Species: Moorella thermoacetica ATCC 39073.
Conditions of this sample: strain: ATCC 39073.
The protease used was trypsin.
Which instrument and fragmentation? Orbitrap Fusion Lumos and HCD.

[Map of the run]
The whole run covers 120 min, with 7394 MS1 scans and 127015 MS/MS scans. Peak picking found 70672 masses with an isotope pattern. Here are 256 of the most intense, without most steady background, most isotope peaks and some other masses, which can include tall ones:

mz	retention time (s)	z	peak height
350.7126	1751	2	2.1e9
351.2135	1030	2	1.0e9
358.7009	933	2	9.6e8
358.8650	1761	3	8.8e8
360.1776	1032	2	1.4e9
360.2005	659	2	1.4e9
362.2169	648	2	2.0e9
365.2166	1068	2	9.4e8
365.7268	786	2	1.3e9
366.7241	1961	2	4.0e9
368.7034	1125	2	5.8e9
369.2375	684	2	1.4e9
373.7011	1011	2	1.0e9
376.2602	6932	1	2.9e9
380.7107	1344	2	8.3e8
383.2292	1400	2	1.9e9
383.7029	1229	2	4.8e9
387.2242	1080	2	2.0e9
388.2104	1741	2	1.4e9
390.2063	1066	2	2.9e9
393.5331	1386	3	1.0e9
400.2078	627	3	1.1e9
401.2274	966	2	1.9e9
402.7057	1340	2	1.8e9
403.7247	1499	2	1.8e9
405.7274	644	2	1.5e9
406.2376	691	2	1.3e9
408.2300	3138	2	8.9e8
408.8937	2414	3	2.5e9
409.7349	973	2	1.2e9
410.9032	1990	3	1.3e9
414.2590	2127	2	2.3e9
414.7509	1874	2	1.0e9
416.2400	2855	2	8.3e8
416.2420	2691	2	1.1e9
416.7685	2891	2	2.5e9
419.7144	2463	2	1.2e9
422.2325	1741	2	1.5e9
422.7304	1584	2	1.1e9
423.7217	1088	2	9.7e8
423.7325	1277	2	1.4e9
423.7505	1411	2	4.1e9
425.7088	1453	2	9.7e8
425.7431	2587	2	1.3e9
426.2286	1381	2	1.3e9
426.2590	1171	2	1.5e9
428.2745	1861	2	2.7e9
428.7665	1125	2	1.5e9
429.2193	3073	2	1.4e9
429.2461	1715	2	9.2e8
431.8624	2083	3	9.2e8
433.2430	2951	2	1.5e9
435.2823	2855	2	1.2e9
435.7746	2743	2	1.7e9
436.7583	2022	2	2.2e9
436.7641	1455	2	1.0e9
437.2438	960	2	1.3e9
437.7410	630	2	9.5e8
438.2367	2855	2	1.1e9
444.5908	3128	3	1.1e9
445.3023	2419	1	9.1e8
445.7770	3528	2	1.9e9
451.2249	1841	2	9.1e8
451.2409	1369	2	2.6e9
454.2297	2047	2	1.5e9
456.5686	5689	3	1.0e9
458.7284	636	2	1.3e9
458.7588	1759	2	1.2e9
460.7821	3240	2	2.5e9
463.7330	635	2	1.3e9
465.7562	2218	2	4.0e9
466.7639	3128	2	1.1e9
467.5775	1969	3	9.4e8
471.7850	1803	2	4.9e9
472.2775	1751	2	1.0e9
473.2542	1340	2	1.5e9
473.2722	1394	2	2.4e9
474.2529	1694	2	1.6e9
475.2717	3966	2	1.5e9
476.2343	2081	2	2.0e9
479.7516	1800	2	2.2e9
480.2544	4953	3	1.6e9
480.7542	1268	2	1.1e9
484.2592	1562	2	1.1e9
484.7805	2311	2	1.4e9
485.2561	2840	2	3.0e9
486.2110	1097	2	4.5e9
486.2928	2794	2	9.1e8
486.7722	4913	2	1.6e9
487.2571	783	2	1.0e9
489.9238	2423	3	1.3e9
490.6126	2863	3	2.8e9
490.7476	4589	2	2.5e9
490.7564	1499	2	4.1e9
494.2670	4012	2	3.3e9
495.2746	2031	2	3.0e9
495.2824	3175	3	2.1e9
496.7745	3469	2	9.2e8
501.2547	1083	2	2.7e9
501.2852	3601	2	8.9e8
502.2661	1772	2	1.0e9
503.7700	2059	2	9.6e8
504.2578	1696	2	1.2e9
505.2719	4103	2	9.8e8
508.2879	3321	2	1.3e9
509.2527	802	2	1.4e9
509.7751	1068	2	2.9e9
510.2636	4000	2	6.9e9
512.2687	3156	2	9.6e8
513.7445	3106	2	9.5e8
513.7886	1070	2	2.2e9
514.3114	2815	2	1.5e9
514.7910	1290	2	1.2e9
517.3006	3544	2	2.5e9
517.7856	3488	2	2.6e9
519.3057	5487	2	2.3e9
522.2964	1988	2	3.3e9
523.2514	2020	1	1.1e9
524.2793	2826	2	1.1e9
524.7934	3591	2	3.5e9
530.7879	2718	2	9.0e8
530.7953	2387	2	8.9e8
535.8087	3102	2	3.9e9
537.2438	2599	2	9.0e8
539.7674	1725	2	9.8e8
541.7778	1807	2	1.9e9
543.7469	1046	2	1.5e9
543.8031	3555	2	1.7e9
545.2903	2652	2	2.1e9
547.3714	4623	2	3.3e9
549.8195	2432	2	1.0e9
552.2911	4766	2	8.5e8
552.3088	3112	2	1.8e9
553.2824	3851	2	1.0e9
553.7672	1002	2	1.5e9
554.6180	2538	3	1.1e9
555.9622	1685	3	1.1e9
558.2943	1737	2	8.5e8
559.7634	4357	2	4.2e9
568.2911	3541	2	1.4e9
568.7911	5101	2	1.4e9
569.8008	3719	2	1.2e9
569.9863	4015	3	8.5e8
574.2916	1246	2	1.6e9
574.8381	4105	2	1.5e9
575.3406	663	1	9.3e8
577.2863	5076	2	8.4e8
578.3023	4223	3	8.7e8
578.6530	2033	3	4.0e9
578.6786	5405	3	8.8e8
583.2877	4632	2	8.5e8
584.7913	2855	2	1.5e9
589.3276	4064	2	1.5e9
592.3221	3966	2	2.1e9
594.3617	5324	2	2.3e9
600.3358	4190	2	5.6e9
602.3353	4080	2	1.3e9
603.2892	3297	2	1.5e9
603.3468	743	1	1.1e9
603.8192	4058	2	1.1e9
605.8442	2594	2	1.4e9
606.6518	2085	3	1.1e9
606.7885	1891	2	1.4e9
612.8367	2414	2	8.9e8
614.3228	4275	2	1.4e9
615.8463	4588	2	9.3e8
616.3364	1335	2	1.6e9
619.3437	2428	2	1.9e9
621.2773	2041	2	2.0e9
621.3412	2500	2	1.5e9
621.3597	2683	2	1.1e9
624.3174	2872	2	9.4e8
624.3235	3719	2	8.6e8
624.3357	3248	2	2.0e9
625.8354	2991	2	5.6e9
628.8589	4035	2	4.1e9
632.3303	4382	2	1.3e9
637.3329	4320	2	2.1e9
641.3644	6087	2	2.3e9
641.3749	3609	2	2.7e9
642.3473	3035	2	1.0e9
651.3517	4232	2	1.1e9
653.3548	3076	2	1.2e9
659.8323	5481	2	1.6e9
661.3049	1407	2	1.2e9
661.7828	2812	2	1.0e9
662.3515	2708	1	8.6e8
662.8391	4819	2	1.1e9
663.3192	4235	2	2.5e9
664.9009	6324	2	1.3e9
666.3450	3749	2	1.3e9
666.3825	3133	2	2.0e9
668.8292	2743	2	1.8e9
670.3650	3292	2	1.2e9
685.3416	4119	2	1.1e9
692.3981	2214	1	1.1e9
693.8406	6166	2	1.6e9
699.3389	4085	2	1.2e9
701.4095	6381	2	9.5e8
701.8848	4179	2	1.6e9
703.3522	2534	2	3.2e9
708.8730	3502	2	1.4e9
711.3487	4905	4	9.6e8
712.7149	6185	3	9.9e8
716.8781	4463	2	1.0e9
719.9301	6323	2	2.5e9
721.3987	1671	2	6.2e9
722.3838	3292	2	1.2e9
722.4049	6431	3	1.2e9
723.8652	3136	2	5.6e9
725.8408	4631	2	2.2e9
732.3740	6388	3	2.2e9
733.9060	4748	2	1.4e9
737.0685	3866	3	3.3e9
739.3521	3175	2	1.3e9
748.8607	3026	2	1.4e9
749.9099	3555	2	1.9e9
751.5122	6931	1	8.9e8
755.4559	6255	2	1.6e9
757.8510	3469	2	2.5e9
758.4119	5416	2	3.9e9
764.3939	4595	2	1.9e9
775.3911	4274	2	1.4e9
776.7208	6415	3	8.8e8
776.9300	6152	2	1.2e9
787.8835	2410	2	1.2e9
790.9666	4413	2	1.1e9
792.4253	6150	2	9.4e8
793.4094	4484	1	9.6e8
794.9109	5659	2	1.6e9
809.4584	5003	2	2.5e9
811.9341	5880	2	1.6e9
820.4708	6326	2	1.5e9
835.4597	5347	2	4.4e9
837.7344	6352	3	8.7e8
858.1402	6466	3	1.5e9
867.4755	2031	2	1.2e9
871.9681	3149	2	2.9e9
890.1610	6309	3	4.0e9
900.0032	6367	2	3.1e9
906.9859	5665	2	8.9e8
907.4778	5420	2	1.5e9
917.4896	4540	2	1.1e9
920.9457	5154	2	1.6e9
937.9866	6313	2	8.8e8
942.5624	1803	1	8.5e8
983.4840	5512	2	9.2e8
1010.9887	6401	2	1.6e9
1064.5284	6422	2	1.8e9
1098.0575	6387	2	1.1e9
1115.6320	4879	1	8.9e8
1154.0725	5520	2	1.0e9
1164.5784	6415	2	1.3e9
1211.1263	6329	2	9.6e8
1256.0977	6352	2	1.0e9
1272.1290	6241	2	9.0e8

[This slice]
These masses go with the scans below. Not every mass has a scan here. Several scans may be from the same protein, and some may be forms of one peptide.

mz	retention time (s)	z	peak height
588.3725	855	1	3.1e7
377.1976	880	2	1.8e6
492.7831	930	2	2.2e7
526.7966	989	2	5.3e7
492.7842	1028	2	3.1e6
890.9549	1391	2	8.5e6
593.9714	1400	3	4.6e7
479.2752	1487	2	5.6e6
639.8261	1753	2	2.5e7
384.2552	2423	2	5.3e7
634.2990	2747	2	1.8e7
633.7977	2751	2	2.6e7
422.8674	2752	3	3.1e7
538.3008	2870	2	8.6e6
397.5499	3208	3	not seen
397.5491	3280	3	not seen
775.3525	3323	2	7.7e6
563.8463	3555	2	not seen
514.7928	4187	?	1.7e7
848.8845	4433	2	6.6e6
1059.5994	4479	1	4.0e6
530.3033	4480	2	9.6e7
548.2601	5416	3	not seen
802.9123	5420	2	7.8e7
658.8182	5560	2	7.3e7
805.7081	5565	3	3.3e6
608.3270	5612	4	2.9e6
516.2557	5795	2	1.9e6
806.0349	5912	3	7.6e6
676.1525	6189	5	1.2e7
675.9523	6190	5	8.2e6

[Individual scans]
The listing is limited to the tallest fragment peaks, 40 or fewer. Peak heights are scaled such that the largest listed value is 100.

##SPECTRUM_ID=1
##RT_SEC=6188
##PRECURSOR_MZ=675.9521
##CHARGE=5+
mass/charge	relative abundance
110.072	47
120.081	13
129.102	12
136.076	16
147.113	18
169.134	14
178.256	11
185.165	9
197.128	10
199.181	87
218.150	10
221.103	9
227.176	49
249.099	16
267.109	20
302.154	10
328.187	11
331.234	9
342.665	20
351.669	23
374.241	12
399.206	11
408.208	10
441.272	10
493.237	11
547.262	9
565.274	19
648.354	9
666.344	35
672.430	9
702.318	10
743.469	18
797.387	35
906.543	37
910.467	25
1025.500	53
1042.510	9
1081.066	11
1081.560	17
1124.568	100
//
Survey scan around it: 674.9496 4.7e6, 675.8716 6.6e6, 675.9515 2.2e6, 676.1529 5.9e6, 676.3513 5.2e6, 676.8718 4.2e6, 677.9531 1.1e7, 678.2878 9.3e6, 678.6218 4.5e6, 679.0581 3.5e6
Interpreted peaks:
y1 +K: 147.113
y2 +A: 218.150
y3 +L: 331.234
y6 +LLD: 672.430
y7 +A: 743.469
y8 +Y: 906.543
y20^2: 1081.066
b2 +EH: 267.109
b6: 565.274
b7^2 +H: 351.669
b8^2 +L: 408.208
y1-H2O: 129.102
b2-H2O: 249.099
b6-H2O: 547.262
b7-H2O^2: 342.665
b8-H2O^2: 399.206
b10-H2O^2: 493.237
int(LMG): 302.154
immonium H: 110.072
immonium Y: 136.076
y20^2 iso1: 1081.560
Leading candidate: EHGGALHLMGLVSDGGVHSHLDHLYALLDLAK
Reliability: probable, 90%
Another precursor seems to contribute: LIVDLMYEGGIK, 2+, precursor 675.87. Ions: b2 227.176, y4 374.241, b4 441.272, y6 666.344, y7 797.387, y8 910.467, y9 1025.500, y10 1124.568

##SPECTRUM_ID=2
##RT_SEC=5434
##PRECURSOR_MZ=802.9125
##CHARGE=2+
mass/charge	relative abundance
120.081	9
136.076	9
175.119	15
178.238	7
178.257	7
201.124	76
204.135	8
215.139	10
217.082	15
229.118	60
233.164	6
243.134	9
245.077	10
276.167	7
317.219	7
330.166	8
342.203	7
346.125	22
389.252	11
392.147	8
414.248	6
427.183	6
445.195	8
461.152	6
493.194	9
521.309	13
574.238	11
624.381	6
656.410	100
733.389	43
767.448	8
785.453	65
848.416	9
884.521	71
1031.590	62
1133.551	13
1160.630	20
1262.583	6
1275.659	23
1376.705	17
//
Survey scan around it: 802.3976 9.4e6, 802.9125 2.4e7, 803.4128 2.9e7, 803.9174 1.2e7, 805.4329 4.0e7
Interpreted peaks:
y1 +R: 175.119
y2 +T: 276.167
y3 +I: 389.252
y6 +PAV: 656.410
y7 +E: 785.453
y8 +V: 884.521
y9 +F: 1031.590
y10 +E: 1160.630
y11 +D: 1275.659
y12 +T: 1376.705
b2 +DI: 229.118
b3 +T: 330.166
b4 +D: 445.195
b5 +E: 574.238
y7-H2O: 767.448
b4-H2O: 427.183
a2: 201.124
int(IT): 215.139
int(TD): 217.082
int(DE): 245.077
int(TDE): 346.125
int(DEF): 392.147
int(TDEF): 493.194
immonium F: 120.081
Leading candidate: DITDEFVEPAVITR
Reliability: secure, 99%
Another precursor seems to contribute: VELEGDLDPDGFLGK, 2+, precursor 802.40. Ions: y2 204.135, y3 317.219, b3 342.203, y5 521.309, y7 733.389, y8 848.416, y11 1133.551, y12 1262.583

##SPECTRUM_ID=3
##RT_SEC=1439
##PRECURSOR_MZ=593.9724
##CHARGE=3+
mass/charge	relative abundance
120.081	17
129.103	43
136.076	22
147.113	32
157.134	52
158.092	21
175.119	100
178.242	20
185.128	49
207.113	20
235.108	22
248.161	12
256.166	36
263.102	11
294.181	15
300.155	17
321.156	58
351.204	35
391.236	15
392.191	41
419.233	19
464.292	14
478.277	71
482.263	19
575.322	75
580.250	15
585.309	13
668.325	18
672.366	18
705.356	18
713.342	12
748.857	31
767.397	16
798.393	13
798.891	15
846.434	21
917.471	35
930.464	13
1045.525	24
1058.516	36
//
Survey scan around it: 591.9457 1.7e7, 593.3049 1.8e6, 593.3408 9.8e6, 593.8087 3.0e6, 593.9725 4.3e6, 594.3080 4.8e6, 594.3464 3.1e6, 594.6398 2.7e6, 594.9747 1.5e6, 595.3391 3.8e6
Interpreted peaks:
y1 +R: 175.119
y5: 575.322
y6 +P: 672.366
y8 +SS: 846.434
y9 +A: 917.471
y10 +Q: 1045.525
y14^2: 713.342
y15^2 +A: 748.857
y16^2 +V: 798.393
b2 +AL: 185.128
y1-NH3: 158.092
a2: 157.134
y16^2 iso1: 798.891
Leading candidate: ALVAGEGHQASSPSEAIR
Reliability: secure, 99%
Another precursor seems to contribute: KGAYVADFSTK, 2+, precursor 593.81. Ions: y1 147.113, y2 248.161, y4 482.263, y6 668.325, b7 705.356, y7 767.397, y8 930.464, y10 1058.516

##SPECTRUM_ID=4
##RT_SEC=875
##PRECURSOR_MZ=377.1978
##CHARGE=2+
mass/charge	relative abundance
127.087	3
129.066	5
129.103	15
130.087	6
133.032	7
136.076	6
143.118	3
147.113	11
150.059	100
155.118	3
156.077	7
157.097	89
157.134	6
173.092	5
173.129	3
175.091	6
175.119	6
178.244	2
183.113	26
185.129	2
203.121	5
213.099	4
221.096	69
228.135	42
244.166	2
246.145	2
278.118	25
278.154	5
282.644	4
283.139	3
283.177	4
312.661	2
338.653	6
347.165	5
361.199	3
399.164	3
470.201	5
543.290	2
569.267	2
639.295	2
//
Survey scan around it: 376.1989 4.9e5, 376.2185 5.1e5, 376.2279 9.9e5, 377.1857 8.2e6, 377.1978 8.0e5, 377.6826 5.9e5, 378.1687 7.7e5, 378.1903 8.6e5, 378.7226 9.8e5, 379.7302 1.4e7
Interpreted peaks:
y1 +H: 156.077
y2 +G: 213.099
y4 +GE: 399.164
y5 +A: 470.201
y6 +V: 569.267
b2 +AL: 185.129
a2: 157.134
Leading candidate: ALVAGEGH
Reliability: favoured, 75%
Other possibilities: another sequence or form - outside chance, 25%

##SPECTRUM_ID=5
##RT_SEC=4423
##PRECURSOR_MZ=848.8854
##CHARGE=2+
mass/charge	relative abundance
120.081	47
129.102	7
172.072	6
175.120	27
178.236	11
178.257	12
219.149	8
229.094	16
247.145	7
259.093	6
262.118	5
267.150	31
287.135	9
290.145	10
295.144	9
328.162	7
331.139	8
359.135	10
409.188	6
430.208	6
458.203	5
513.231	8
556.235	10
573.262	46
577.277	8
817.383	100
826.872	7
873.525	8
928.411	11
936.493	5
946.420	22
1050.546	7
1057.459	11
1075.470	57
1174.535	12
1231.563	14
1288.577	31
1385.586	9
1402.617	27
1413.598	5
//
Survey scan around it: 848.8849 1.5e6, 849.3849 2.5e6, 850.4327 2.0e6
Interpreted peaks:
y1 +R: 175.120
y2 +D: 290.145
y5 +PGE: 573.262
y7 +PF: 817.383
y8 +E: 946.420
y9 +E: 1075.470
y10 +V: 1174.535
y11 +G: 1231.563
y12 +G: 1288.577
y13 +N: 1402.617
b2 +FF: 295.144
b3 +N: 409.188
y4-H2O: 458.203
y5-NH3: 556.235
y8-H2O: 928.411
y9-H2O: 1057.459
y13-NH3: 1385.586
a2: 267.150
int(NG): 172.072
int(NGG): 229.094
int(EE): 259.093
int(FN): 262.118
int(NGGV): 328.162
immonium F: 120.081
Leading candidate: FFNGGVEEPFPGEDR
Reliability: secure, 99%

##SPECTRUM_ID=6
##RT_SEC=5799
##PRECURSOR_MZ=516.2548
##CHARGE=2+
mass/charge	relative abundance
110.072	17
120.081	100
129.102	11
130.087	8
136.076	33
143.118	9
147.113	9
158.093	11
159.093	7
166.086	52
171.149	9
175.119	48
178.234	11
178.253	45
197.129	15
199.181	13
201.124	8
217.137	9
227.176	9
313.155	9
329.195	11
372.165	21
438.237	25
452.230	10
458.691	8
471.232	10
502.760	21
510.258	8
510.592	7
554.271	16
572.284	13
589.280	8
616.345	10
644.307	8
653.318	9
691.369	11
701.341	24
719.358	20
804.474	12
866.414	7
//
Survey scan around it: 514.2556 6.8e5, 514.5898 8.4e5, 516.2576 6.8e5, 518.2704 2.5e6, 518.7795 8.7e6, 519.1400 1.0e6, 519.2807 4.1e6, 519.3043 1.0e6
Interpreted peaks:
y1 +F: 166.086
y2 +F: 313.155
b3 +YAH: 372.165
b4 +V: 471.232
b5 +T: 572.284
b6 +F: 719.358
b7 +F: 866.414
b5-H2O: 554.271
b6-H2O: 701.341
int(VT): 201.124
immonium H: 110.072
immonium F: 120.081
immonium Y: 136.076
Leading candidate: YAHVTFFF
Reliability: secure, 99%

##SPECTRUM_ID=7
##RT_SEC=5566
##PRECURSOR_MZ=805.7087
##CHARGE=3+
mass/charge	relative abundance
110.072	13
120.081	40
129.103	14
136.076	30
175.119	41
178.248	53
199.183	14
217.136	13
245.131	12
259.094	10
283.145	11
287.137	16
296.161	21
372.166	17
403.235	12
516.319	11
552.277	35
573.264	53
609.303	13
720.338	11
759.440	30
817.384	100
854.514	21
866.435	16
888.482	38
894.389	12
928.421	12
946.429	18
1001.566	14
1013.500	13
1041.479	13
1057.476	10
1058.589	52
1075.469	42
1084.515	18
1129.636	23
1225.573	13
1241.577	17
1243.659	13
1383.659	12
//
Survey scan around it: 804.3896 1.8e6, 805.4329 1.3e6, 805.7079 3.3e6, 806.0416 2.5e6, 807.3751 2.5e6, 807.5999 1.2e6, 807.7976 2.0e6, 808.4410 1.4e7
Against scan 5, this peptide measures about 718.35 Da heavier. Shared peaks include scan 5's y1, y5, y7, y8 and y9. Moved by the same mass: that scan's b2 to 1013.500 (b8 here).
Interpreted peaks:
y1 +R: 175.119
y5: 573.264
y5^2: 287.137
y6 +F: 720.338
y7 +P: 817.384
y8 +E: 946.429
y9 +E: 1075.469
b3 +YAH: 372.166
b7: 866.435
b8 +F: 1013.500
b11 +NGG: 1241.577
y8-H2O: 928.421
y9-H2O: 1057.476
int(PF-CO): 217.136
int(PF): 245.131
int(EE): 259.094
immonium H: 110.072
immonium F: 120.081
immonium Y: 136.076
Leading candidate: YAHVTFFFNGGVEEPFPGEDR
Reliability: secure, 99%

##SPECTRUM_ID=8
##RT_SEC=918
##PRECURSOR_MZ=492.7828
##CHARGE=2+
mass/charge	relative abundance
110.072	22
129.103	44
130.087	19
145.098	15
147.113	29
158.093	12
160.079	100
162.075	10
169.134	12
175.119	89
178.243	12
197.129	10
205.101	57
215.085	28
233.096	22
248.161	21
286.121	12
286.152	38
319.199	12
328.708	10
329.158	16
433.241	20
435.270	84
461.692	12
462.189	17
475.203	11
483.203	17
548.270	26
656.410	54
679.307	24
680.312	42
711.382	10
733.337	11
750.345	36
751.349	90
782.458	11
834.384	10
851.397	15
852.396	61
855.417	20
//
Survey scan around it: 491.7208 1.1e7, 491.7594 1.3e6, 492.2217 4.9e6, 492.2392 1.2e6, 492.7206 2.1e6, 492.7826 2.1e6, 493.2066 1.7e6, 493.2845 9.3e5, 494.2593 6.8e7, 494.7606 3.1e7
Interpreted peaks:
y1 +R: 175.119
y6: 656.410
y6^2: 328.708
y8^2 +GR: 435.270
b3 +DGR: 329.158
b7: 711.382
y1-NH3: 158.093
Leading candidate: DGRPLATVR
Reliability: probable, 95%
Another precursor seems to contribute: MTAMDNATK, 2+, precursor 491.72. Ions: y1 147.113, b2 233.096, y2 248.161, y3 319.199, y4 433.241, y5 548.270, y6 679.307, y7 750.345, y8 851.397

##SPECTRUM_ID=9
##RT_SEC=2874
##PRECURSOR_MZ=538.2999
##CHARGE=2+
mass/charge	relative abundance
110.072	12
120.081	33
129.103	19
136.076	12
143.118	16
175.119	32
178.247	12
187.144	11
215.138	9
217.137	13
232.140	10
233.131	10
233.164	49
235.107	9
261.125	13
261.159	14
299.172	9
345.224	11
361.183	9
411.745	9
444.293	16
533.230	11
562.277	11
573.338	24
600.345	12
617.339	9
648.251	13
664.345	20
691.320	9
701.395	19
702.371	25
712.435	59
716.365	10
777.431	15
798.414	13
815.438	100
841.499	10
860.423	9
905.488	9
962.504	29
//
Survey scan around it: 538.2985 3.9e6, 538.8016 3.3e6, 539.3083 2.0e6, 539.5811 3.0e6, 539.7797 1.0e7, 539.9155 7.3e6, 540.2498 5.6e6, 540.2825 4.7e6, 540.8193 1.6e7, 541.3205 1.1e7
Interpreted peaks:
y1 +R: 175.119
y2 +G: 232.140
y6: 664.345
y7 +I: 777.431
y9 +GA: 905.488
b4: 299.172
y6-CH4SO: 600.345
a2: 143.118
Leading candidate: GIGAIATIM(+15.99)GR
Reliability: secure, 98%

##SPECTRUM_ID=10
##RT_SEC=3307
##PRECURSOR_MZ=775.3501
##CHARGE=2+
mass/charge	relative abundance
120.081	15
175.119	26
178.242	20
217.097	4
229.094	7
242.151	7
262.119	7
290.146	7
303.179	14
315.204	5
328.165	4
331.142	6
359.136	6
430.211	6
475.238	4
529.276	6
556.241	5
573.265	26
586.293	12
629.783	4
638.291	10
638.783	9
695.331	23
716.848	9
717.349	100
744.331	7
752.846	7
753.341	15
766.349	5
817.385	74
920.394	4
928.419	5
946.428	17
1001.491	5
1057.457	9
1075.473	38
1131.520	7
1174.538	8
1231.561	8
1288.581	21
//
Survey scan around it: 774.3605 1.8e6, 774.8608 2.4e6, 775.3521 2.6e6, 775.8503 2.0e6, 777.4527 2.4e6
Against scan 5, this peptide measures about 147.07 Da lighter. The peaks in common include that scan's y2, y5, y7, y8, y9, y10, y11 and y12. Moved by the same mass: scan 5's b3 to 262.119 (b2 here).
Interpreted peaks:
y1 +R: 175.119
y2 +D: 290.146
y5 +PGE: 573.265
y7 +PF: 817.385
y8 +E: 946.428
y9 +E: 1075.473
y10 +V: 1174.538
y11 +G: 1231.561
y12 +G: 1288.581
b2 +FN: 262.119
b11: 1131.520
y5-NH3: 556.241
y8-H2O: 928.419
b4-NH3: 359.136
b10-NH3: 1057.457
parent-H2O^2: 766.349
int(NGG): 229.094
int(NGGV): 328.165
immonium F: 120.081
Leading candidate: FNGGVEEPFPGEDR
Reliability: secure, 99%

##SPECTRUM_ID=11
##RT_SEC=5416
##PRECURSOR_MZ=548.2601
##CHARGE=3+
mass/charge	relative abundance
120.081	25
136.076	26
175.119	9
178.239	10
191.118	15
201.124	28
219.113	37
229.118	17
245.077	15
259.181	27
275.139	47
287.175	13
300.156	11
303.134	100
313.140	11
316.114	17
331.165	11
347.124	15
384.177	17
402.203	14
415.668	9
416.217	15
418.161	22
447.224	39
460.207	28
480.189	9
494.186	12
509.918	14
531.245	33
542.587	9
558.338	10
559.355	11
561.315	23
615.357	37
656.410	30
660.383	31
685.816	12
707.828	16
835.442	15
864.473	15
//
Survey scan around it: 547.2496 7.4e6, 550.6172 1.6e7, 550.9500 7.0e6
Interpreted peaks:
y1 +R: 175.119
y5: 559.355
y6 +P: 656.410
y12^2: 707.828
y13^3 +I: 509.918
b2 +DI: 229.118
a2: 201.124
parent-NH3^3: 542.587
immonium F: 120.081
Leading candidate: DITDEFVEPAVITR with a calcium ion in place of two protons (+37.947 Da); the site is not settled
Reliability: uncertain, 40%
Other possibilities: another sequence or form - uncertain, 60%

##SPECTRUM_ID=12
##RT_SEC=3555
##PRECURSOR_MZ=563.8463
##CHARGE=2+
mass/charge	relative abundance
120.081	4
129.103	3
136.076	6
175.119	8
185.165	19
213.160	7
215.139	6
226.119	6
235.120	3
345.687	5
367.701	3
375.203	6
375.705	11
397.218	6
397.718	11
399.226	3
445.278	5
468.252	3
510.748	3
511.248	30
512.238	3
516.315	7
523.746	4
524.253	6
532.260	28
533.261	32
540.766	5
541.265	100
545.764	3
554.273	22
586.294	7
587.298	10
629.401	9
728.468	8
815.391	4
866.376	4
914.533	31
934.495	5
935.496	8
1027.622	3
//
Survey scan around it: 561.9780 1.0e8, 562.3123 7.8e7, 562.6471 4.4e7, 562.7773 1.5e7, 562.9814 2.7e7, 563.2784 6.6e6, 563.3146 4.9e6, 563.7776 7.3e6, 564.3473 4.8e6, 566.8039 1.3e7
Interpreted peaks:
y5: 445.278
y6 +A: 516.315
y7 +I: 629.401
y8 +V: 728.468
y10 +GE: 914.533
y11 +L: 1027.622
b2 +VL: 213.160
b4 +GE: 399.226
y1-H2O: 129.103
a2: 185.165
Leading candidate: VLGEVIAGAGLK
Reliability: secure, 99%

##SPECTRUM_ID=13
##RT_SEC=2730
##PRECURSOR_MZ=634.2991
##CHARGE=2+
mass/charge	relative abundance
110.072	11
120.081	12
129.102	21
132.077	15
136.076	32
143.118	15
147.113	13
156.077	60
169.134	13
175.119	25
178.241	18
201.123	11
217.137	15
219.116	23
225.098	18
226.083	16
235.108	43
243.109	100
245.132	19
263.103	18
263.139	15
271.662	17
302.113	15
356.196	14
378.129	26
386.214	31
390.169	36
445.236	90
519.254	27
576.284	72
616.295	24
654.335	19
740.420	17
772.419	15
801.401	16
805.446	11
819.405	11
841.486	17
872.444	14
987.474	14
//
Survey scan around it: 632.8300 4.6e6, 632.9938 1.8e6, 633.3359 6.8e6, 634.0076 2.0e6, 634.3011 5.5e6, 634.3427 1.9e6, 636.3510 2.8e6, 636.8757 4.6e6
Interpreted peaks:
y1 +R: 175.119
y4 +PGG: 386.214
y5^2 +R: 271.662
y8^2 +AFE: 445.236
y10^2 +FD: 576.284
b2 +DF: 263.103
b3 +D: 378.129
y6-NH3: 654.335
y7-NH3: 801.401
y8-NH3: 872.444
y9-NH3: 987.474
a2: 235.108
immonium F: 120.081
Leading candidate: DFDAFERPGGR via the M+1 peak
Reliability: secure, 99%

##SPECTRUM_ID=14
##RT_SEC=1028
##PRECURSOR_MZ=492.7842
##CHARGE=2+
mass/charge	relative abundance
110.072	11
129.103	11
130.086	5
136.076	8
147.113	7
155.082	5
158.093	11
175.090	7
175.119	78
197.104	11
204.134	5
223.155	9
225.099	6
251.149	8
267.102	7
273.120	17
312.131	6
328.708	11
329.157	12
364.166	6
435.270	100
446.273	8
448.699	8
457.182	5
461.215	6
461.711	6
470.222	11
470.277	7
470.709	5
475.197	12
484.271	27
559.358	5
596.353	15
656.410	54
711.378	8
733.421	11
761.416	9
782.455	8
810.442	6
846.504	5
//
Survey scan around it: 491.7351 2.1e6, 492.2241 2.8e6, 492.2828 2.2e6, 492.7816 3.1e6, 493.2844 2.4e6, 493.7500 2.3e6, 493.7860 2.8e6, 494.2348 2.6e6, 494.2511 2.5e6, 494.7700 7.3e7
The same precursor as scan 8, but 2 min later. Recurring here: that scan's b3, b7, y1, y6, y6^2 and y8^2.
Interpreted peaks:
y1 +R: 175.119
y4 +ATV: 446.273
y5 +L: 559.358
y6 +P: 656.410
y6^2: 328.708
y8^2 +GR: 435.270
b3 +DGR: 329.157
b7: 711.378
b8 +V: 810.442
y1-NH3: 158.093
b3-NH3: 312.131
a8: 782.455
parent-NH3^2: 484.271
Leading candidate: DGRPLATVR
Reliability: secure, 99%

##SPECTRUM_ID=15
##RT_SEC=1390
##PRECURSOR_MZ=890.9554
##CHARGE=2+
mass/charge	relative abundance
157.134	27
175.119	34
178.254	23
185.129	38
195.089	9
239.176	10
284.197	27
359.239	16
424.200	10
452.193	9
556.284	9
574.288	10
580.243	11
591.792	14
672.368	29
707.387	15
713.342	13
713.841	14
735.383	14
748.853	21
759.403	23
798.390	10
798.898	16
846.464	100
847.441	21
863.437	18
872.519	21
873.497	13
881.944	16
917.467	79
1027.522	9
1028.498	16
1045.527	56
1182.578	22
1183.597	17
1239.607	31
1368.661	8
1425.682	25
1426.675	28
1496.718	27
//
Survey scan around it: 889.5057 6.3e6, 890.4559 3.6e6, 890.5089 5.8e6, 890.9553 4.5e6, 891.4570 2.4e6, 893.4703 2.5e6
Interpreted peaks:
y1 +R: 175.119
y3 +AI: 359.239
y6 +PSE: 672.368
y7 +S: 759.403
y9 +AS: 917.467
y10 +Q: 1045.527
y11 +H: 1182.578
y11^2: 591.792
y12 +G: 1239.607
y13 +E: 1368.661
y14 +G: 1425.682
y14^2: 713.342
y15 +A: 1496.718
y15^2: 748.853
y16^2 +V: 798.390
b2 +AL: 185.129
b3 +V: 284.197
b8: 735.383
b9 +Q: 863.437
y10-H2O: 1027.522
y10-NH3: 1028.498
a2: 157.134
a8: 707.387
parent-NH3^2: 881.944
int(GH): 195.089
y14^2 iso1: 713.841
y16^2 iso1: 798.898
y14 iso1: 1426.675
Leading candidate: ALVAGEGHQASSPSEAIR via the M+1 peak
Reliability: secure, 99%

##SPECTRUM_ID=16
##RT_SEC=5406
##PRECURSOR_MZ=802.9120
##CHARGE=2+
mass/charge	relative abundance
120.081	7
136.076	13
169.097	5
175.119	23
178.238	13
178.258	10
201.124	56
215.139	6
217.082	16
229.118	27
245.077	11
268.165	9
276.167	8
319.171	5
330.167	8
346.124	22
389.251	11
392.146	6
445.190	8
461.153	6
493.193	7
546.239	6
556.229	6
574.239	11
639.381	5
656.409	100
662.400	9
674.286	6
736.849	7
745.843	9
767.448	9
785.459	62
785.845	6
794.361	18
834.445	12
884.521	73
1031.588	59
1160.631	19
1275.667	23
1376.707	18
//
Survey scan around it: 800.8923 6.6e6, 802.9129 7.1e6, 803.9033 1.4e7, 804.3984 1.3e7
The same precursor as scan 2 and at about the same time. Shared peaks include scan 2's y3, y6, y7, y8, y9, y10, y11 and y12.
Interpreted peaks:
y1 +R: 175.119
y2 +T: 276.167
y3 +I: 389.251
y6 +PAV: 656.409
y7 +E: 785.459
y8 +V: 884.521
y9 +F: 1031.588
y10 +E: 1160.631
y11 +D: 1275.667
y12 +T: 1376.707
b2 +DI: 229.118
b3 +T: 330.167
b4 +D: 445.190
b5 +E: 574.239
y6-NH3: 639.381
y7-H2O: 767.448
b5-H2O: 556.229
a2: 201.124
a5: 546.239
int(PA): 169.097
int(IT): 215.139
int(TD): 217.082
int(DE): 245.077
int(PAV): 268.165
int(TDE): 346.124
int(DEF): 392.146
int(TDEF): 493.193
immonium F: 120.081
Leading candidate: DITDEFVEPAVITR
Reliability: secure, 99%

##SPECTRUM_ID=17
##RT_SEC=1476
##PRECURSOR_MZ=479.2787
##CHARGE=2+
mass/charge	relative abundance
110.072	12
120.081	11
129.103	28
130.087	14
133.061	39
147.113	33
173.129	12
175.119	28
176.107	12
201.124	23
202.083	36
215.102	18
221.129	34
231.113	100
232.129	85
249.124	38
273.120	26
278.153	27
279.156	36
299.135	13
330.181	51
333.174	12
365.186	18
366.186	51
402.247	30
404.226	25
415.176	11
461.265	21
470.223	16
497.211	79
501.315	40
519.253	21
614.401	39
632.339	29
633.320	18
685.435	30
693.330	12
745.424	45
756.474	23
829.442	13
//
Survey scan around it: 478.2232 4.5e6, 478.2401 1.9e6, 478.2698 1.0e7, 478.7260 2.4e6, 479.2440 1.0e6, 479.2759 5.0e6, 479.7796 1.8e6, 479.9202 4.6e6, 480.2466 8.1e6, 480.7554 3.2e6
Interpreted peaks:
y1 +R: 175.119
y4 +GAV: 402.247
y5 +V: 501.315
y6 +L: 614.401
y7 +A: 685.435
y8 +A: 756.474
b2 +SN: 202.083
b3 +A: 273.120
Leading candidate: SNAALVGAVR
Reliability: secure, 99%

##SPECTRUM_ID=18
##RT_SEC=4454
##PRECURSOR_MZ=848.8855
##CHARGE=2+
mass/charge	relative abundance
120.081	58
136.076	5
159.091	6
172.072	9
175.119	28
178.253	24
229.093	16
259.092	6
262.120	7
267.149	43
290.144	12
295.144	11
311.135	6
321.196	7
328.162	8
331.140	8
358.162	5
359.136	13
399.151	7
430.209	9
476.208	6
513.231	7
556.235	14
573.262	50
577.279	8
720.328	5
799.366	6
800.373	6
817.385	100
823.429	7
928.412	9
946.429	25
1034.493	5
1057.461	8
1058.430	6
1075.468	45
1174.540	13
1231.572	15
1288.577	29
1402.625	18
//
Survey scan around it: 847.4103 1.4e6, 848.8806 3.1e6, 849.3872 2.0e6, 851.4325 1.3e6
Same precursor as scan 5. Shared peaks include scan 5's y5, y7, y8, y9, y10, y11, y12 and y13.
Interpreted peaks:
y1 +R: 175.119
y2 +D: 290.144
y4 +GE: 476.208
y5 +P: 573.262
y6 +F: 720.328
y7 +P: 817.385
y8 +E: 946.429
y9 +E: 1075.468
y10 +V: 1174.540
y11 +G: 1231.572
y12 +G: 1288.577
y13 +N: 1402.625
b2 +FF: 295.144
y5-NH3: 556.235
y7-H2O: 799.366
y8-H2O: 928.412
y9-H2O: 1057.461
y9-NH3: 1058.430
a2: 267.149
int(NG): 172.072
int(NGG): 229.093
int(EE): 259.092
int(FN): 262.120
int(NGGV): 328.162
int(VEE): 358.162
int(PGED): 399.151
immonium F: 120.081
y7-H2O iso1: 800.373
Leading candidate: FFNGGVEEPFPGEDR
Reliability: secure, 99%

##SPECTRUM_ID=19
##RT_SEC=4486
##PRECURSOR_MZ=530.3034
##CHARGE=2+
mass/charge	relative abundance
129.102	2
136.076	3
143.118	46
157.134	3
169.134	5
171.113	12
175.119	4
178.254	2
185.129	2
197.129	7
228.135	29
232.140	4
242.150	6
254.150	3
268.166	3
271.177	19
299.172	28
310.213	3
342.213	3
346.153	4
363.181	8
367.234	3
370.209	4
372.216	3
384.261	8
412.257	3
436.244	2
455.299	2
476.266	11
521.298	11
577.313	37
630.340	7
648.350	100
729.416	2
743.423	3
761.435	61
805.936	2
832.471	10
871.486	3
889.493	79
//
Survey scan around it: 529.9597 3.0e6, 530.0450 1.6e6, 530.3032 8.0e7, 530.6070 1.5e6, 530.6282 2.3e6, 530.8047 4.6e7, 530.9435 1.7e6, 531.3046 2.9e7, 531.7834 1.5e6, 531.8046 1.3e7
Against scan 9, this peptide measures about 15.99 Da lighter. Shared peaks include that scan's b4, y1 and y2. Shifted by that mass: that scan's y6 to 648.350, y7 to 761.435, y9 to 889.493.
Interpreted peaks:
y1 +R: 175.119
y2 +G: 232.140
y3 +M: 363.181
y4 +I: 476.266
y5 +T: 577.313
y6 +A: 648.350
y7 +I: 761.435
y8 +A: 832.471
y9 +G: 889.493
b2 +GI: 171.113
b3 +G: 228.135
b4 +A: 299.172
b5 +I: 412.257
y3-NH3: 346.153
y6-H2O: 630.340
y7-H2O: 743.423
y7-H2O^2: 372.216
y9-H2O: 871.486
y9-H2O^2: 436.244
a2: 143.118
a4: 271.177
a5: 384.261
parent-H2O^2: 521.298
int(AI-CO): 157.134
int(AI): 185.129
int(IGA): 242.150
Leading candidate: GIGAIATIMGR
Reliability: secure, 99%

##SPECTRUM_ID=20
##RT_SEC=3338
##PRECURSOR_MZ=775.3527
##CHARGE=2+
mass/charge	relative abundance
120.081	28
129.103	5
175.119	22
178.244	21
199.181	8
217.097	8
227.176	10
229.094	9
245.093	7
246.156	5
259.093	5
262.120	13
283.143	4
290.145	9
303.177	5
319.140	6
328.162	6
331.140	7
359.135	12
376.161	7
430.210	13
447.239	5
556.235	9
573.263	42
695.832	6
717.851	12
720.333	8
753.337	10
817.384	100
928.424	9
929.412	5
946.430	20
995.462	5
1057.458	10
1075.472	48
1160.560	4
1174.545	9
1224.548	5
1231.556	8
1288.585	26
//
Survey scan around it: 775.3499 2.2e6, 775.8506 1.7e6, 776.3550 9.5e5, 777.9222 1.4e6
Same precursor as scan 10. Shared peaks include that scan's y2, y5, y7, y8, y9, y10, y11 and y12.
Interpreted peaks:
y1 +R: 175.119
y2 +D: 290.145
y5 +PGE: 573.263
y6 +F: 720.333
y7 +P: 817.384
y8 +E: 946.430
y9 +E: 1075.472
y10 +V: 1174.545
y11 +G: 1231.556
y12 +G: 1288.585
b2 +FN: 262.120
b3 +G: 319.140
b4 +G: 376.161
y5-NH3: 556.235
y8-H2O: 928.424
y8-NH3: 929.412
b2-NH3: 245.093
b4-NH3: 359.135
b10-NH3: 1057.458
int(NGG): 229.094
int(EE): 259.093
int(NGGV): 328.162
immonium F: 120.081
Leading candidate: FNGGVEEPFPGEDR
Reliability: secure, 99%

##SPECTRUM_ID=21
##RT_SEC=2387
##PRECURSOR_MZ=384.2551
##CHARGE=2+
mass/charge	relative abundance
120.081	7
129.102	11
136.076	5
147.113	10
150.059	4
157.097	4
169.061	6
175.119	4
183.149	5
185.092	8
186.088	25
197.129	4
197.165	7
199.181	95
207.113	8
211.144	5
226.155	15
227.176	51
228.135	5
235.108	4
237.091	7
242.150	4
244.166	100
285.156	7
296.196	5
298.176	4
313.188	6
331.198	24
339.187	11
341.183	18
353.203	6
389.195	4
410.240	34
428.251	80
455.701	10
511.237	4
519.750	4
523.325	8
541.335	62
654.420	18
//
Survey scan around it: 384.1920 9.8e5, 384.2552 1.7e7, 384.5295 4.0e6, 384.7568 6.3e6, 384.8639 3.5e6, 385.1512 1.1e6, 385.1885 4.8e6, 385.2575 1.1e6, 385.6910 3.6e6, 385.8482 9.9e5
Interpreted peaks:
y1 +K: 147.113
y2 +P: 244.166
y3 +S: 331.198
y4 +P: 428.251
y5 +I: 541.335
y6 +L: 654.420
b2 +LL: 227.176
y1-H2O: 129.102
y2-H2O: 226.155
y3-H2O: 313.188
y4-H2O: 410.240
y5-H2O: 523.325
a2: 199.181
int(PS-CO): 157.097
int(IP-CO): 183.149
int(PS): 185.092
int(IP): 211.144
int(IPS): 298.176
Leading candidate: LLIPSPK
Reliability: secure, 99%

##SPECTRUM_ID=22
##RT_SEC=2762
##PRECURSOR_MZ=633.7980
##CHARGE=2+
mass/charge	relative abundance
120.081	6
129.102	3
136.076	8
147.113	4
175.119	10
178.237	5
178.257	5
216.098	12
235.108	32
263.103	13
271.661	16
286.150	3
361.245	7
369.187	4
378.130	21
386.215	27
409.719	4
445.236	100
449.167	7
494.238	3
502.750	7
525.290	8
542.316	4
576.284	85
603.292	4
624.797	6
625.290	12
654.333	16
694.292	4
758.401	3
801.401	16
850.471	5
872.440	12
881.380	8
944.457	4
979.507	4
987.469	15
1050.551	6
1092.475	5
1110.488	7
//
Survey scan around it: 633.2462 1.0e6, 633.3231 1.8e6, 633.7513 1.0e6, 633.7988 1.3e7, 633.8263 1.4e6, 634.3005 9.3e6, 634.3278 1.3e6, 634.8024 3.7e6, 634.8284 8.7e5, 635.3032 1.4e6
Interpreted peaks:
y1 +R: 175.119
y4 +PGG: 386.215
y5 +R: 542.316
y5^2: 271.661
y7^2 +FE: 409.719
y8^2 +A: 445.236
y9^2 +D: 502.750
y10^2 +F: 576.284
b2 +DF: 263.103
b3 +D: 378.130
b4 +A: 449.167
b7 +FER: 881.380
b10 +PGG: 1092.475
y4-NH3: 369.187
y5-NH3: 525.290
y6-NH3: 654.333
y7-NH3: 801.401
y8-NH3: 872.440
y9-NH3: 987.469
y9-NH3^2: 494.238
a2: 235.108
parent-H2O^2: 624.797
parent-NH3^2: 625.290
int(ER): 286.150
immonium F: 120.081
Leading candidate: DFDAFERPGGR
Reliability: secure, 99%
Another precursor seems to contribute: TNAENEFVTIK, 2+, precursor 633.32. Ions: y1 147.113, b2 216.098, y3 361.245, y7 850.471, y8 979.507, y9 1050.551

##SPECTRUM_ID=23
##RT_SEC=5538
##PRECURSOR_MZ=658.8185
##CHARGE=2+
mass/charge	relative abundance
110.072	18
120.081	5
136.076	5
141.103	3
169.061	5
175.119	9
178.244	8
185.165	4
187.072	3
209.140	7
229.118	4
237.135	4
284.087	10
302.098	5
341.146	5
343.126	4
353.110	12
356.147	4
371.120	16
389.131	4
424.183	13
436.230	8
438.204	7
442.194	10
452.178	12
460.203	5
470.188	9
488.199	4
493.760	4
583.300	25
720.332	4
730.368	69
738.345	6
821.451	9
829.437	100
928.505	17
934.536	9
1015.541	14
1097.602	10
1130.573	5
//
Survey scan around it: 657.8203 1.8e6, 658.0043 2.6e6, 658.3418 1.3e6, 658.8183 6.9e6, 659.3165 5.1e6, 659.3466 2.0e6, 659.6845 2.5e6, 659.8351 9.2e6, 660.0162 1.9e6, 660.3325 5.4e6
Interpreted peaks:
y1 +R: 175.119
y3 +NF: 436.230
y4 +F: 583.300
y5 +F: 730.368
y6 +V: 829.437
y7 +V: 928.505
y8 +S: 1015.541
y9 +D: 1130.573
b2 +EG: 187.072
b3 +D: 302.098
b4 +S: 389.131
b5 +V: 488.199
b2-H2O: 169.061
b3-H2O: 284.087
b4-H2O: 371.120
b5-H2O: 470.188
a5: 460.203
immonium F: 120.081
Leading candidate: EGDSVVFFNFR
Reliability: secure, 99%
Another precursor seems to contribute: HVDADSLHYLSLEGLFR, 3+, precursor 658.00. Ions: b2 237.135, b7 738.345, y7 821.451, y8 934.536, y9 1097.602

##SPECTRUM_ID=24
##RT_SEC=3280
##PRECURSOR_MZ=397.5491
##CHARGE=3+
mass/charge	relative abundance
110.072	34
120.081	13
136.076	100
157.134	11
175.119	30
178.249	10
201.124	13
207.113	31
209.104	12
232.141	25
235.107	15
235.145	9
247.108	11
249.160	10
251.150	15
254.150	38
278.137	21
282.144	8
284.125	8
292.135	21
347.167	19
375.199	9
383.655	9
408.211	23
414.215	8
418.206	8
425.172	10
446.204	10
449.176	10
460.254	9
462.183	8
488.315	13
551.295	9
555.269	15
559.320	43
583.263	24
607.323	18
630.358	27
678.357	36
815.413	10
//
Interpreted peaks:
y1 +R: 175.119
y2 +G: 232.141
y3 +D: 347.167
y4 +L: 460.254
y5 +F: 607.323
y6 +A: 678.357
y7 +H: 815.413
y7^2: 408.211
a2: 235.145
int(HA): 209.104
int(IH): 251.150
int(YIH): 414.215
immonium H: 110.072
immonium F: 120.081
immonium Y: 136.076
Leading candidate: VYIHAFLDGR
Reliability: secure, 99%

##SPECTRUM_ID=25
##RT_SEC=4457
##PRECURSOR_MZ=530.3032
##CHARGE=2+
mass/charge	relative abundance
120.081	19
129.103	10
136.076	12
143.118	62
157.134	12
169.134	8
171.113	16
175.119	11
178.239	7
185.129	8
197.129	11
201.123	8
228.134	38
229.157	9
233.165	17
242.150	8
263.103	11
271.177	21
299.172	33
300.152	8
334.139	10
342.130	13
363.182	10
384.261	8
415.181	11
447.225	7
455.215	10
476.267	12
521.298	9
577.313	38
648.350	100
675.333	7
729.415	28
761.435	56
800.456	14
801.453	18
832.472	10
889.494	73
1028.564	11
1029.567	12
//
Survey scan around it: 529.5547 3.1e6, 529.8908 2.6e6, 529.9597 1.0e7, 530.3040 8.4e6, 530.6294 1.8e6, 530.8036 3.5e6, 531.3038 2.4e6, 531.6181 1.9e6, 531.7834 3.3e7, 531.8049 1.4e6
Same precursor as scan 19 and at about the same time. The peaks in common include that scan's y1, y3, y4, y5, y6, y7, y8 and y9.
Interpreted peaks:
y1 +R: 175.119
y3 +MG: 363.182
y4 +I: 476.267
y5 +T: 577.313
y6 +A: 648.350
y7 +I: 761.435
y8 +A: 832.472
y9 +G: 889.494
b2 +GI: 171.113
b3 +G: 228.134
b4 +A: 299.172
a2: 143.118
a4: 271.177
parent-H2O^2: 521.298
int(AI-CO): 157.134
int(AI): 185.129
int(IGA): 242.150
Leading candidate: GIGAIATIMGR
Reliability: secure, 99%
Another precursor seems to contribute: IFDAIDIAPDELKK, 3+, precursor 529.96. Ions: b4 447.225, b6 675.333, y6 729.415, y7 800.456, y9 1028.564

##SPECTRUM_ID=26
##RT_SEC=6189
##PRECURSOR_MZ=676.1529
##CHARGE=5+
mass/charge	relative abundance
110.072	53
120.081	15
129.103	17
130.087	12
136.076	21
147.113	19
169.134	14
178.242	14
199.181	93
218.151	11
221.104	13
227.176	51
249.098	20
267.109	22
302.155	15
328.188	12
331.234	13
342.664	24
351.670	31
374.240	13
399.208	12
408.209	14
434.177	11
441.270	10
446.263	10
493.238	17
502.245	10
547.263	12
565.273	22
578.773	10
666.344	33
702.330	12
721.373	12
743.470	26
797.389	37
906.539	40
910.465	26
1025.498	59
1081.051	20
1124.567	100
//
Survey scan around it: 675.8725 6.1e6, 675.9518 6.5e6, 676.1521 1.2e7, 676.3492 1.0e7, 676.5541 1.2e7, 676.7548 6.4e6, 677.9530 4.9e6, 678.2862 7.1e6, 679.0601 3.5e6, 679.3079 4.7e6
Interpreted peaks:
y1 +K: 147.113
y2 +A: 218.151
y3 +L: 331.234
y4 +D: 446.263
y7 +ALL: 743.470
y8 +Y: 906.539
y20^2: 1081.051
b2 +EH: 267.109
b6: 565.273
b7 +H: 702.330
b7^2: 351.670
b8^2 +L: 408.209
b10^2 +MG: 502.245
y1-H2O: 129.103
y1-NH3: 130.087
b2-H2O: 249.098
b5-H2O: 434.177
b6-H2O: 547.263
b7-H2O^2: 342.664
b8-H2O^2: 399.208
b10-H2O^2: 493.238
int(LL-CO): 199.181
int(LL): 227.176
int(LMG): 302.155
immonium H: 110.072
immonium Y: 136.076
Leading candidate: EHGGALHLMGLVSDGGVHSHLDHLYALLDLAK via the M+1 peak
Reliability: probable, 90%

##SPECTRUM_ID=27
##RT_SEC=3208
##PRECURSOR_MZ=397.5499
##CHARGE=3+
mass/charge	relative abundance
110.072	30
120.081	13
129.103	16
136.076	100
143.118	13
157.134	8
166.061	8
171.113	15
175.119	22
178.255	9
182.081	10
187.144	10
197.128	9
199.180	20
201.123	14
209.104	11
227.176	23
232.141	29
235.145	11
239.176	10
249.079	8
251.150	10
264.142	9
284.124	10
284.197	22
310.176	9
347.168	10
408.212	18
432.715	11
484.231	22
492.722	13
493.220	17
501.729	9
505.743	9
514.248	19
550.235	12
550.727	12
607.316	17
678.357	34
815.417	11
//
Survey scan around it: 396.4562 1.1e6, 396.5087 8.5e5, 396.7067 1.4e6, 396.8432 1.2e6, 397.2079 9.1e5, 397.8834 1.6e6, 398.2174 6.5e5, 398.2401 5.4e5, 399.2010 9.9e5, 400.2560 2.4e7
Same precursor as scan 24. Shared peaks include scan 24's y1, y2, y3, y5, y6, y7 and y7^2.
Interpreted peaks:
y1 +R: 175.119
y2 +G: 232.141
y3 +D: 347.168
y5 +FL: 607.316
y6 +A: 678.357
y7 +H: 815.417
y7^2: 408.212
a2: 235.145
int(HA): 209.104
int(IH): 251.150
immonium H: 110.072
immonium F: 120.081
immonium Y: 136.076
Leading candidate: VYIHAFLDGR
Reliability: secure, 99%

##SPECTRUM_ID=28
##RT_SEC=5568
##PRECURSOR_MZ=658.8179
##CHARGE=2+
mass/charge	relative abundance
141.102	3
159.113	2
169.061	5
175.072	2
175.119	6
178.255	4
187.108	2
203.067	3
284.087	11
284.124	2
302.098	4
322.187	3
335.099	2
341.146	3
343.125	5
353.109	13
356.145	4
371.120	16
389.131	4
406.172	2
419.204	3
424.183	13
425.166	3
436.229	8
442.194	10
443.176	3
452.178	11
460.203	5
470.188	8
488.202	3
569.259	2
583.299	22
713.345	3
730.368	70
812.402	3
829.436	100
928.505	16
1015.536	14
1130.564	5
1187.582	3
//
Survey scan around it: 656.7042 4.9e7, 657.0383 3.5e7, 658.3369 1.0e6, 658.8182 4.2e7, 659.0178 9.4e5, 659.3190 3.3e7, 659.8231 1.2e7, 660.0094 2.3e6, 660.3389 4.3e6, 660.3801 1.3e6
Same precursor as scan 23. Shared peaks include scan 23's y1, y3, y4, y5, y6, y7, y8 and y9.
Interpreted peaks:
y1 +R: 175.119
y2 +F: 322.187
y3 +N: 436.229
y4 +F: 583.299
y5 +F: 730.368
y6 +V: 829.436
y7 +V: 928.505
y8 +S: 1015.536
y9 +D: 1130.564
y10 +G: 1187.582
b3 +EGD: 302.098
b4 +S: 389.131
b5 +V: 488.202
y3-NH3: 419.204
y5-NH3: 713.345
y6-NH3: 812.402
b2-H2O: 169.061
b3-H2O: 284.087
b4-H2O: 371.120
b5-H2O: 470.188
b6-H2O: 569.259
a5: 460.203
int(SV-CO): 159.113
int(DS-CO): 175.072
int(SV): 187.108
int(DS): 203.067
Leading candidate: EGDSVVFFNFR
Reliability: secure, 99%

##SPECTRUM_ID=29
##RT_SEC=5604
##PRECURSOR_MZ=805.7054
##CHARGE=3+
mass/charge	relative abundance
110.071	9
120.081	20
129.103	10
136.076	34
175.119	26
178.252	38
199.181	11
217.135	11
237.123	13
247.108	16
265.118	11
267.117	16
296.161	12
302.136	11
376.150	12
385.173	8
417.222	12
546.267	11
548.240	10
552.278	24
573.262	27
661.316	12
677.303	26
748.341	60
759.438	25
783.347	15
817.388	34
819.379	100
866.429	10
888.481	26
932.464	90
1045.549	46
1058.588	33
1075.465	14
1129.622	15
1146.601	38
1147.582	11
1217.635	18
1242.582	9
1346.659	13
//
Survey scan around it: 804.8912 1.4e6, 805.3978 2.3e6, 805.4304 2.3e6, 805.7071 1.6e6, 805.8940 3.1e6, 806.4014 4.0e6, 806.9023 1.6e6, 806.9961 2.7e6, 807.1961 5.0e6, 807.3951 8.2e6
The same precursor as scan 7. Recurring here: that scan's b7, y1, y5, y7 and y9.
Interpreted peaks:
y1 +R: 175.119
y5: 573.262
y7 +PF: 817.388
y9 +EE: 1075.465
b7: 866.429
immonium H: 110.071
immonium F: 120.081
immonium Y: 136.076
Leading candidate: YAHVTFFFNGGVEEPFPGEDR
Reliability: probable, 90%
Another precursor seems to contribute: YTEATLLAAMENAGR, 2+, precursor 805.90. Ions: b2 265.118, y4 417.222, y5 546.267, y6 677.303, y7 748.341, y8 819.379, y9 932.464, y10 1045.549, y11 1146.601, y12 1217.635

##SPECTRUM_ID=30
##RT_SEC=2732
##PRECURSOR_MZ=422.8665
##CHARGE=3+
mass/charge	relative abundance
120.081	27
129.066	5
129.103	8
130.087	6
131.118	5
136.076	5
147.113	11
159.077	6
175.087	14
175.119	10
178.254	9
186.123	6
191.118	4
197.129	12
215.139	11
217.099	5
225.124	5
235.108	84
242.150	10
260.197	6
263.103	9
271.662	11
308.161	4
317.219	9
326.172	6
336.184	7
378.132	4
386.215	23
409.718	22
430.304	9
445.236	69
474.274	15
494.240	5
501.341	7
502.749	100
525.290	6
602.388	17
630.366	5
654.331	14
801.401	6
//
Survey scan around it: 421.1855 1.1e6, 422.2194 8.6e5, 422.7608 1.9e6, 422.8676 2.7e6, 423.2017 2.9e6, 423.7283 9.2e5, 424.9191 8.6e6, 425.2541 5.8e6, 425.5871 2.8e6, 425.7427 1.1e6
The same neutral mass as scan 22, in a different charge state. Recurring here: that scan's b2, b3, y1, y4, y5^2, y7^2, y8^2 and y9^2.
Interpreted peaks:
y1 +R: 175.119
y4 +PGG: 386.215
y5^2 +R: 271.662
y6^2 +E: 336.184
y7^2 +F: 409.718
y8^2 +A: 445.236
y9^2 +D: 502.749
b2 +DF: 263.103
b3 +D: 378.132
y5-NH3: 525.290
y6-NH3: 654.331
y7-NH3: 801.401
y9-NH3^2: 494.240
a2: 235.108
immonium F: 120.081
Leading candidate: DFDAFERPGGR
Reliability: secure, 99%

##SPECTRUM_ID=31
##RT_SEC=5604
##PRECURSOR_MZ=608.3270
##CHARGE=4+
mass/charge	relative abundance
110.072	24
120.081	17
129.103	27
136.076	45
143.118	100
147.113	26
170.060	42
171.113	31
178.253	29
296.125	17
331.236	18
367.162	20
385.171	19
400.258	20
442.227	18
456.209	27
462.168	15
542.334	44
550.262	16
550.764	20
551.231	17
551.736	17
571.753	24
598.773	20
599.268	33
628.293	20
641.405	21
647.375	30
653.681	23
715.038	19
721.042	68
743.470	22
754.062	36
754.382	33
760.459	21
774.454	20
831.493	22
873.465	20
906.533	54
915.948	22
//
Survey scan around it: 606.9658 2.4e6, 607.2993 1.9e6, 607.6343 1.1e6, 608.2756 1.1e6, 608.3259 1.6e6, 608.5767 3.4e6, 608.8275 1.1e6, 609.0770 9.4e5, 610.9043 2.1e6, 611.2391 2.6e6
Compared with scan 1, this peptide measures about 945.45 Da lighter. Recurring here: scan 1's y1, y3, y7 and y8.
Interpreted peaks:
y1 +K: 147.113
y3 +LA: 331.236
y7: 743.470
y8 +Y: 906.533
y15^2: 873.465
y18^3 +GGV: 653.681
y20^3 +SD: 721.042
y21^3 +V: 754.062
b2 +GL: 171.113
y1-H2O: 129.103
a2: 143.118
immonium H: 110.072
immonium Y: 136.076
Leading candidate: GLVSDGGVHSHLDHLYALLDLAK
Reliability: probable, 90%

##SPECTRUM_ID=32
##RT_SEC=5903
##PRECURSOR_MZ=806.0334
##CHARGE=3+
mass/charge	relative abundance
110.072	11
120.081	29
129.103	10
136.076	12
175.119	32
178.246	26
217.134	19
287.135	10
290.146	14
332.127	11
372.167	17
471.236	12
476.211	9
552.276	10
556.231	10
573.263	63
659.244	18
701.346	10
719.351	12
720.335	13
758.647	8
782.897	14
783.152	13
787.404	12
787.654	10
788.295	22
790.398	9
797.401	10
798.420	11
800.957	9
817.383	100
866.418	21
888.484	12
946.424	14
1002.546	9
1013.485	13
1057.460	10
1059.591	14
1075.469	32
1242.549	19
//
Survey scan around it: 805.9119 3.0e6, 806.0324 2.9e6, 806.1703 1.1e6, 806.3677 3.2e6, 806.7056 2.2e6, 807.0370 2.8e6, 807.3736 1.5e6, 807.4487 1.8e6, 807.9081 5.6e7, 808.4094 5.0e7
Relative to scan 7, the neutral mass is about 0.97 Da heavier. Shared peaks include that scan's b8, y1, y5, y5^2, y6, y7, y8 and y9. Moved by the same mass: scan 7's b11 to 1242.549.
Interpreted peaks:
y1 +R: 175.119
y2 +D: 290.146
y4 +GE: 476.211
y5 +P: 573.263
y5^2: 287.135
y6 +F: 720.335
y7 +P: 817.383
y8 +E: 946.424
y9 +E: 1075.469
b3 +YAH: 372.167
b4 +V: 471.236
b6 +TF: 719.351
b7 +F: 866.418
b8 +F: 1013.485
b11 +N(+0.98)GG: 1242.549
y5-NH3: 556.231
y9-H2O: 1057.460
b6-H2O: 701.346
immonium H: 110.072
immonium F: 120.081
immonium Y: 136.076
Leading candidate: YAHVTFFFN(+0.98)GGVEEPFPGEDR
Reliability: probable, 95%

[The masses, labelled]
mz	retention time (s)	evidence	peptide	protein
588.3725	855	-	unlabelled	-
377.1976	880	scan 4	ALVAGEGH (uncertain)	gpmI, if the peptide is right
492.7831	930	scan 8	DGRPLATVR	gpmI
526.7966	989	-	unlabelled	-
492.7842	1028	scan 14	DGRPLATVR	gpmI
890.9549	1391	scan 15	ALVAGEGHQASSPSEAIR via the M+1 peak	gpmI
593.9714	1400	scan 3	ALVAGEGHQASSPSEAIR	gpmI
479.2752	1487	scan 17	SNAALVGAVR	gpmI
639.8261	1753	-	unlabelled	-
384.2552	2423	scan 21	LLIPSPK	gpmI
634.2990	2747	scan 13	DFDAFERPGGR via the M+1 peak	gpmI
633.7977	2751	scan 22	DFDAFERPGGR	gpmI
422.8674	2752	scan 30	DFDAFERPGGR	gpmI
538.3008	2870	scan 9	GIGAIATIM(+15.99)GR	gpmI
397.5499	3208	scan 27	VYIHAFLDGR	gpmI
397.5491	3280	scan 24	VYIHAFLDGR	gpmI
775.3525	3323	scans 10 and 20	FNGGVEEPFPGEDR	gpmI
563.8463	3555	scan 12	VLGEVIAGAGLK	gpmI
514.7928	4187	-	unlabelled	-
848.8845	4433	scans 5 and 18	FFNGGVEEPFPGEDR	gpmI
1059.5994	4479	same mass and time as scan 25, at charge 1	GIGAIATIMGR	gpmI
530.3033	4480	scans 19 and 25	GIGAIATIMGR	gpmI
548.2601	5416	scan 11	DITDEFVEPAVITR plus a calcium ion in place of two protons (+37.947 Da), site not determined (only a guess)	gpmI, if the peptide is right
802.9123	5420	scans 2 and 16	DITDEFVEPAVITR	gpmI
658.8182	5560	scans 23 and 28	EGDSVVFFNFR	gpmI
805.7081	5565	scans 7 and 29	YAHVTFFFNGGVEEPFPGEDR	gpmI
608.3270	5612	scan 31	GLVSDGGVHSHLDHLYALLDLAK	gpmI
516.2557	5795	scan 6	YAHVTFFF	gpmI
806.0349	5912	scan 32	YAHVTFFFN(+0.98)GGVEEPFPGEDR	gpmI
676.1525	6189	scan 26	EHGGALHLMGLVSDGGVHSHLDHLYALLDLAK via the M+1 peak	gpmI
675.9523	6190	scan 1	EHGGALHLMGLVSDGGVHSHLDHLYALLDLAK	gpmI

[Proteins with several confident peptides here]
- Scans 1, 2, 3, 5, 6, 7, 8, 9, 10, 12, 13, 14, 15, 16, 17, 18, 19, 20, 21, 22, 23, 24, 25, 26, 27, 28, 29, 30, 31 and 32: 16 peptides of 2,3-bisphosphoglycerate-independent phosphoglycerate mutase (gpmI, Q2RLT9). These scans cover residues 96-105, 109-140, 147-156, 178-188, 207-224, 230-263, 278-288, 317-328 and 338-365 of its 513 residues. Scans 4 and 11 may belong here too.